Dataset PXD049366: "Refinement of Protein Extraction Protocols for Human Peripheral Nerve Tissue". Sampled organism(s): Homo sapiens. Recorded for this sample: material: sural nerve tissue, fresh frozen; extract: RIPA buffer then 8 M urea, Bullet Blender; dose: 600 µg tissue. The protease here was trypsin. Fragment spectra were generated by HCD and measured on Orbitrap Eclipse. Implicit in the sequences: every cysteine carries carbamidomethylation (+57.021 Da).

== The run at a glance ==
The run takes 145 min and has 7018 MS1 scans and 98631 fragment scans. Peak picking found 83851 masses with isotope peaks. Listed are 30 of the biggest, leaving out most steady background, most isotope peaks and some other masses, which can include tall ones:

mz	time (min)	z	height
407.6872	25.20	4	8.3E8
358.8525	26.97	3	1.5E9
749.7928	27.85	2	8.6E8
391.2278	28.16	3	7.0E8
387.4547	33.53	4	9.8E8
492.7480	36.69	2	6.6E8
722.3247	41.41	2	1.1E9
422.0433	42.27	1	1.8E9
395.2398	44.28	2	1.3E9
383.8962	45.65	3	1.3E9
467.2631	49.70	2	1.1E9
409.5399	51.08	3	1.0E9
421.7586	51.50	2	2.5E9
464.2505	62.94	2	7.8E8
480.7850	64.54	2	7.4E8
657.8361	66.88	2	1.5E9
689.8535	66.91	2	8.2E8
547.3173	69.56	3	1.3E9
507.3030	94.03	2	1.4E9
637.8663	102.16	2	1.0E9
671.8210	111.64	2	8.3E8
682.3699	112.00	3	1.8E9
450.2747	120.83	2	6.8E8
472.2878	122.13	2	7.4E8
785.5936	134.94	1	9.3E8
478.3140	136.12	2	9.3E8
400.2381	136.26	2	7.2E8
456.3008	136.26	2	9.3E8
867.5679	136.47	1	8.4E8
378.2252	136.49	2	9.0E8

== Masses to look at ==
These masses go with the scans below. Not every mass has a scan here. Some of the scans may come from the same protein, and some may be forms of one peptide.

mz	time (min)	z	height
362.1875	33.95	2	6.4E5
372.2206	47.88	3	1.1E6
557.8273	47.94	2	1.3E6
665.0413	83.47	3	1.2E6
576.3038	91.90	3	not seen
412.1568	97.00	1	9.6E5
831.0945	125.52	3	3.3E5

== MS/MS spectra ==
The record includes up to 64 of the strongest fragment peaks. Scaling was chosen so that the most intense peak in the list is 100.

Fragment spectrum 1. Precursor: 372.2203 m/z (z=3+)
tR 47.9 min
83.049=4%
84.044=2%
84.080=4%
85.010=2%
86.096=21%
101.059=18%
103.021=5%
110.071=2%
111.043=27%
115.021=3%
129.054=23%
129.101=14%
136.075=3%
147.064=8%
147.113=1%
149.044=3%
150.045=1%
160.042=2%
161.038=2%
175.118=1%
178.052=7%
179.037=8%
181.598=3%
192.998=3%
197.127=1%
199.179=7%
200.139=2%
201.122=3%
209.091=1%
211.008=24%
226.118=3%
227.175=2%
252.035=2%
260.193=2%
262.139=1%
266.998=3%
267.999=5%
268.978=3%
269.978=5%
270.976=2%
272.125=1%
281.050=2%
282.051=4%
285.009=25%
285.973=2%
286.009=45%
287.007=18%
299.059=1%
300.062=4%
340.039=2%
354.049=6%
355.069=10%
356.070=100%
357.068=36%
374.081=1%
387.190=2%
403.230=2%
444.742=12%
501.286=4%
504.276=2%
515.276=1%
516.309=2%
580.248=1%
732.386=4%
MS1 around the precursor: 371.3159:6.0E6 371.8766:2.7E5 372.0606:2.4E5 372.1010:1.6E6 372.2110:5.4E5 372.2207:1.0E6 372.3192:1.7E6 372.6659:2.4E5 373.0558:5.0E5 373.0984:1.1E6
Matched peaks: {"84.080": "immonium K-NH3", "86.096": "immonium L/I", "129.101": "y1-H2O", "147.113": "y1", "199.179": "a2", "227.175": "b2", "262.139": "y2", "444.742": "y8 2+", "501.286": "y9 2+", "504.276": "y4", "732.386": "y6"}
ID: IIGVDINKDK
Posterior probability: 0.90
From: Alcohol dehydrogenase class-3 (ADH5, P11766)

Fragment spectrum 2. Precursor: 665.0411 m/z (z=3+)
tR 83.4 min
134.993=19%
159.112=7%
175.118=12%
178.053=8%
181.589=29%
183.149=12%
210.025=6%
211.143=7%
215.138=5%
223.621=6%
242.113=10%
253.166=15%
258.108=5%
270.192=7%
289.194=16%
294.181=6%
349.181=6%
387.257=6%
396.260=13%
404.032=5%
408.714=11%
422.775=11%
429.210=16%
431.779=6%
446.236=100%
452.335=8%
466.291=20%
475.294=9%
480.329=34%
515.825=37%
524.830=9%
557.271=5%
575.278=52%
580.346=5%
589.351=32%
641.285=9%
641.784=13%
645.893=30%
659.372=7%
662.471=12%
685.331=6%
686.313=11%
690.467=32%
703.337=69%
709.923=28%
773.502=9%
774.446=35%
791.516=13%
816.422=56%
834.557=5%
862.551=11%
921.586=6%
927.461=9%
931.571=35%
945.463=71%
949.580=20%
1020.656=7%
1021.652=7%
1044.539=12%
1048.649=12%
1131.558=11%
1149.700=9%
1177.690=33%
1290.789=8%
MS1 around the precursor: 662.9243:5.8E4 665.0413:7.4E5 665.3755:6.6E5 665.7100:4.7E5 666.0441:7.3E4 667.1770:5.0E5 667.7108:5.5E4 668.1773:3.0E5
Matched peaks: {"175.118": "y1", "183.149": "internal PI-CO", "211.143": "internal PI", "215.138": "internal IT", "223.621": "y4 2+", "253.166": "b2-NH3", "258.108": "internal QE", "270.192": "b2", "289.194": "b5 2+", "349.181": "y3", "387.257": "b7-H2O 2+", "396.260": "b7 2+", "408.714": "y7 2+", "422.775": "b8-H2O 2+", "429.210": "y4-NH3", "431.779": "b8 2+", "446.236": "y4", "452.335": "a4", "466.291": "b9-H2O 2+", "475.294": "b9 2+", "480.329": "b4", "515.825": "b10-H2O 2+", "524.830": "b10 2+", "557.271": "y5-H2O", "575.278": "y5", "580.346": "b11-H2O 2+", "589.351": "b11 2+", "645.893": "b12 2+", "659.372": "prec-NH3 3+", "662.471": "a6", "685.331": "y6-H2O", "686.313": "y6-NH3", "690.467": "b6", "703.337": "y6", "709.923": "b13 2+", "773.502": "b7-H2O", "774.446": "b14 2+", "791.516": "b7", "816.422": "y7", "834.557": "a8", "862.551": "b8", "921.586": "a9", "927.461": "y8-H2O", "931.571": "b9-H2O", "945.463": "y8", "949.580": "b9", "1020.656": "a10", "1021.652": "a10 isotope", "1044.539": "y9", "1048.649": "b10", "1131.558": "y10", "1149.700": "a11", "1177.690": "b11", "1290.789": "b12"}
ID: LRPIPITASVEIQEPSSR
Posterior probability: 0.99
From: Integrin alpha-6 (ITGA6, P23229)

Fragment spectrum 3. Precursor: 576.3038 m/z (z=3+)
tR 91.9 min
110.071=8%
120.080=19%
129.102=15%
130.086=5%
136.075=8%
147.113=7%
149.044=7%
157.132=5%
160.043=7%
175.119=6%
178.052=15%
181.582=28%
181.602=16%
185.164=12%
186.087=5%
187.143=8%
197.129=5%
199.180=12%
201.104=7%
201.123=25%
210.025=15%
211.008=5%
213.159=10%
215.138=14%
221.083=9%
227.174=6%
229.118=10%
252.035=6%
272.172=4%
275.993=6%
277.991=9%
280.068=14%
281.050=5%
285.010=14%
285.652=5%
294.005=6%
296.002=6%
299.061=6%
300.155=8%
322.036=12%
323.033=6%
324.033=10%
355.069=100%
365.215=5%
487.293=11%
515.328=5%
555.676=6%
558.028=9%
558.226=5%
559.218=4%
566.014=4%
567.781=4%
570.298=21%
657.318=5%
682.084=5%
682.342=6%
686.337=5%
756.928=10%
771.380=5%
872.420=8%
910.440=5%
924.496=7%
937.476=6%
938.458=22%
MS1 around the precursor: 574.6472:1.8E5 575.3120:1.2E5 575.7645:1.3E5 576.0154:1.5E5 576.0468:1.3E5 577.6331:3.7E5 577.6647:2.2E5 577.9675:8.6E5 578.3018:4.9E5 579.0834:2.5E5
Matched peaks: {"175.119": "y1", "201.123": "a2", "229.118": "b2", "272.172": "y2", "285.652": "y5 2+", "300.155": "b3", "570.298": "y5", "771.380": "y7", "872.420": "y8"}
ID: DIALEITVTNSPSNPR
Posterior probability: 0.90
From: Integrin alpha-6 (ITGA6, P23229)

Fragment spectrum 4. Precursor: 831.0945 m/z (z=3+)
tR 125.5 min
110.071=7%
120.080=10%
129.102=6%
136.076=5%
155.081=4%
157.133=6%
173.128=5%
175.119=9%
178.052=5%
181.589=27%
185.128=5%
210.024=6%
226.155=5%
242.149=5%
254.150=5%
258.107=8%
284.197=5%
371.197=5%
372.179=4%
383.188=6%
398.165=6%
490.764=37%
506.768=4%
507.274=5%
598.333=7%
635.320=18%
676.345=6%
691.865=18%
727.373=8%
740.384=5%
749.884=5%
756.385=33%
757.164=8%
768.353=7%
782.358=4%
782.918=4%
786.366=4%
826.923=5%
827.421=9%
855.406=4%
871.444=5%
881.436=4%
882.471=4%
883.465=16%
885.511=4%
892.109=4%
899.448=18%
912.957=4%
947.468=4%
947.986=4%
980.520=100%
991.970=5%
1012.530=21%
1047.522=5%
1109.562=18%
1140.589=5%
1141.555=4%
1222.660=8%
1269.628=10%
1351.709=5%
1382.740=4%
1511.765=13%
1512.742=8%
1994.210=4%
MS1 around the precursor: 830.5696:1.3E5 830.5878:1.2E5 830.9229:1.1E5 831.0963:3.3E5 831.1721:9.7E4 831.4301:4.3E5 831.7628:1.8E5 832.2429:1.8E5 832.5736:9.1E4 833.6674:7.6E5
Matched peaks: {"120.080": "immonium F", "136.076": "immonium Y", "155.081": "internal PG", "175.119": "y1", "226.155": "a3", "242.149": "internal IQ", "254.150": "b3", "258.107": "internal QE", "372.179": "internal ELE", "398.165": "internal PGDQ", "490.764": "y8 2+", "598.333": "y4", "676.345": "y11 2+", "727.373": "y5", "740.384": "y12 2+", "768.353": "b8-H2O", "786.366": "b8", "881.436": "b9-H2O", "883.465": "y7", "899.448": "b9", "980.520": "y8", "1012.530": "b10", "1109.562": "y9", "1140.589": "b11", "1222.660": "y10", "1269.628": "b12", "1351.709": "y11", "1511.765": "b14"}
ID: VPGDQTSTIIQELEPGVEYFIR
Posterior probability: 0.98
From: Tenascin (TNC, P24821)

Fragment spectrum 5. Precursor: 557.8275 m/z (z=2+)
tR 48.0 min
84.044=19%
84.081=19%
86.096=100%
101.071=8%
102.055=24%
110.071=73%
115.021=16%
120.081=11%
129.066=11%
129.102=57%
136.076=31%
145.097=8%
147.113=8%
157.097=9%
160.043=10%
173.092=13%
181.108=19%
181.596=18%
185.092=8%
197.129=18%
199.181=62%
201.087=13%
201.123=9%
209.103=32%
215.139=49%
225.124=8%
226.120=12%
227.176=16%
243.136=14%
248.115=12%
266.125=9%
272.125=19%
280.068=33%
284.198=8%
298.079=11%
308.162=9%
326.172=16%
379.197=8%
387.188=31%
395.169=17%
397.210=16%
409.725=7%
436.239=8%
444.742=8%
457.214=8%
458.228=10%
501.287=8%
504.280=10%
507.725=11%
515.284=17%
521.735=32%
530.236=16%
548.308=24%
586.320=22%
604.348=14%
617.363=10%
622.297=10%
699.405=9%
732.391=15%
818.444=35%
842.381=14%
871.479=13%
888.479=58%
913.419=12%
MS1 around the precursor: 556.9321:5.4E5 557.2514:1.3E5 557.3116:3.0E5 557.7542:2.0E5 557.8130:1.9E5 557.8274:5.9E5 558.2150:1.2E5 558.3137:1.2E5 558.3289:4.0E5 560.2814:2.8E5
Same neutral mass as scan 1, at another charge and at about the same time. Recurring here: that scan's b2, y1, y4, y6, y8 2+ and y9 2+.
Matched peaks: {"84.081": "immonium K-NH3", "86.096": "immonium L/I", "129.102": "y1-H2O", "147.113": "y1", "199.181": "a2", "227.176": "b2", "272.125": "internal GVD", "284.198": "b3", "444.742": "y8 2+", "501.287": "y9 2+", "504.280": "y4", "617.363": "y5", "732.391": "y6", "888.479": "y8"}
ID: IIGVDINKDK
Posterior probability: 0.99
From: Alcohol dehydrogenase class-3 (ADH5, P11766)

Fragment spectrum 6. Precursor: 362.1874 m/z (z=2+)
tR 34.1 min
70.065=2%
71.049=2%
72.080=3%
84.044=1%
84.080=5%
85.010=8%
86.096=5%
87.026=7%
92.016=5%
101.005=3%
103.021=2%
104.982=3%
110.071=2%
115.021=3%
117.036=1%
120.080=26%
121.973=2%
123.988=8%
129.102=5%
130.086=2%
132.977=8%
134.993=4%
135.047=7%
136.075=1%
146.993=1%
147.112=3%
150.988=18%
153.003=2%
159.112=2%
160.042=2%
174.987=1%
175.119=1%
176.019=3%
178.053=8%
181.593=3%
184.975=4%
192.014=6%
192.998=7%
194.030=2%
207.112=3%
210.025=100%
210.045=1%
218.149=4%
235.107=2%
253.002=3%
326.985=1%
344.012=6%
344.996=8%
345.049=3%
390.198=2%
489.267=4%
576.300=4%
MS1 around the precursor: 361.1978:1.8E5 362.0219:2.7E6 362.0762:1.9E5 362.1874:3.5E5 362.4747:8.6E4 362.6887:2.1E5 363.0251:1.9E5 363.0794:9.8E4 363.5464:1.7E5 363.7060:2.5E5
Matched peaks: {"72.080": "immonium V", "84.080": "immonium K-NH3", "120.080": "immonium F", "129.102": "y1-H2O", "130.086": "y1-NH3", "147.112": "y1", "207.112": "a2", "218.149": "y2", "235.107": "b2", "390.198": "y4", "489.267": "y5", "576.300": "y6"}
ID: FSVGDAK
Posterior probability: 0.98
From: Tenascin (TNC, P24821)

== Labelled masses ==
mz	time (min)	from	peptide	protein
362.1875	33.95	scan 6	FSVGDAK	TNC
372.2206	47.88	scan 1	IIGVDINKDK	ADH5
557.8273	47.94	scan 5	IIGVDINKDK	ADH5
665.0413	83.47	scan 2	LRPIPITASVEIQEPSSR	ITGA6
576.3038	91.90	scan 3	DIALEITVTNSPSNPR	ITGA6
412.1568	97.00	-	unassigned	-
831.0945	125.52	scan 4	VPGDQTSTIIQELEPGVEYFIR	TNC

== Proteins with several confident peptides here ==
- Scans 2 and 3: 2 peptides of Integrin alpha-6 (ITGA6, P23229). These scans cover residues 616-633 and 710-725 of its 1130 residues.
- Scans 4 and 6: 2 peptides of Tenascin (TNC, P24821). These scans cover residues 670-691 and 2090-2096 of its 2201 residues.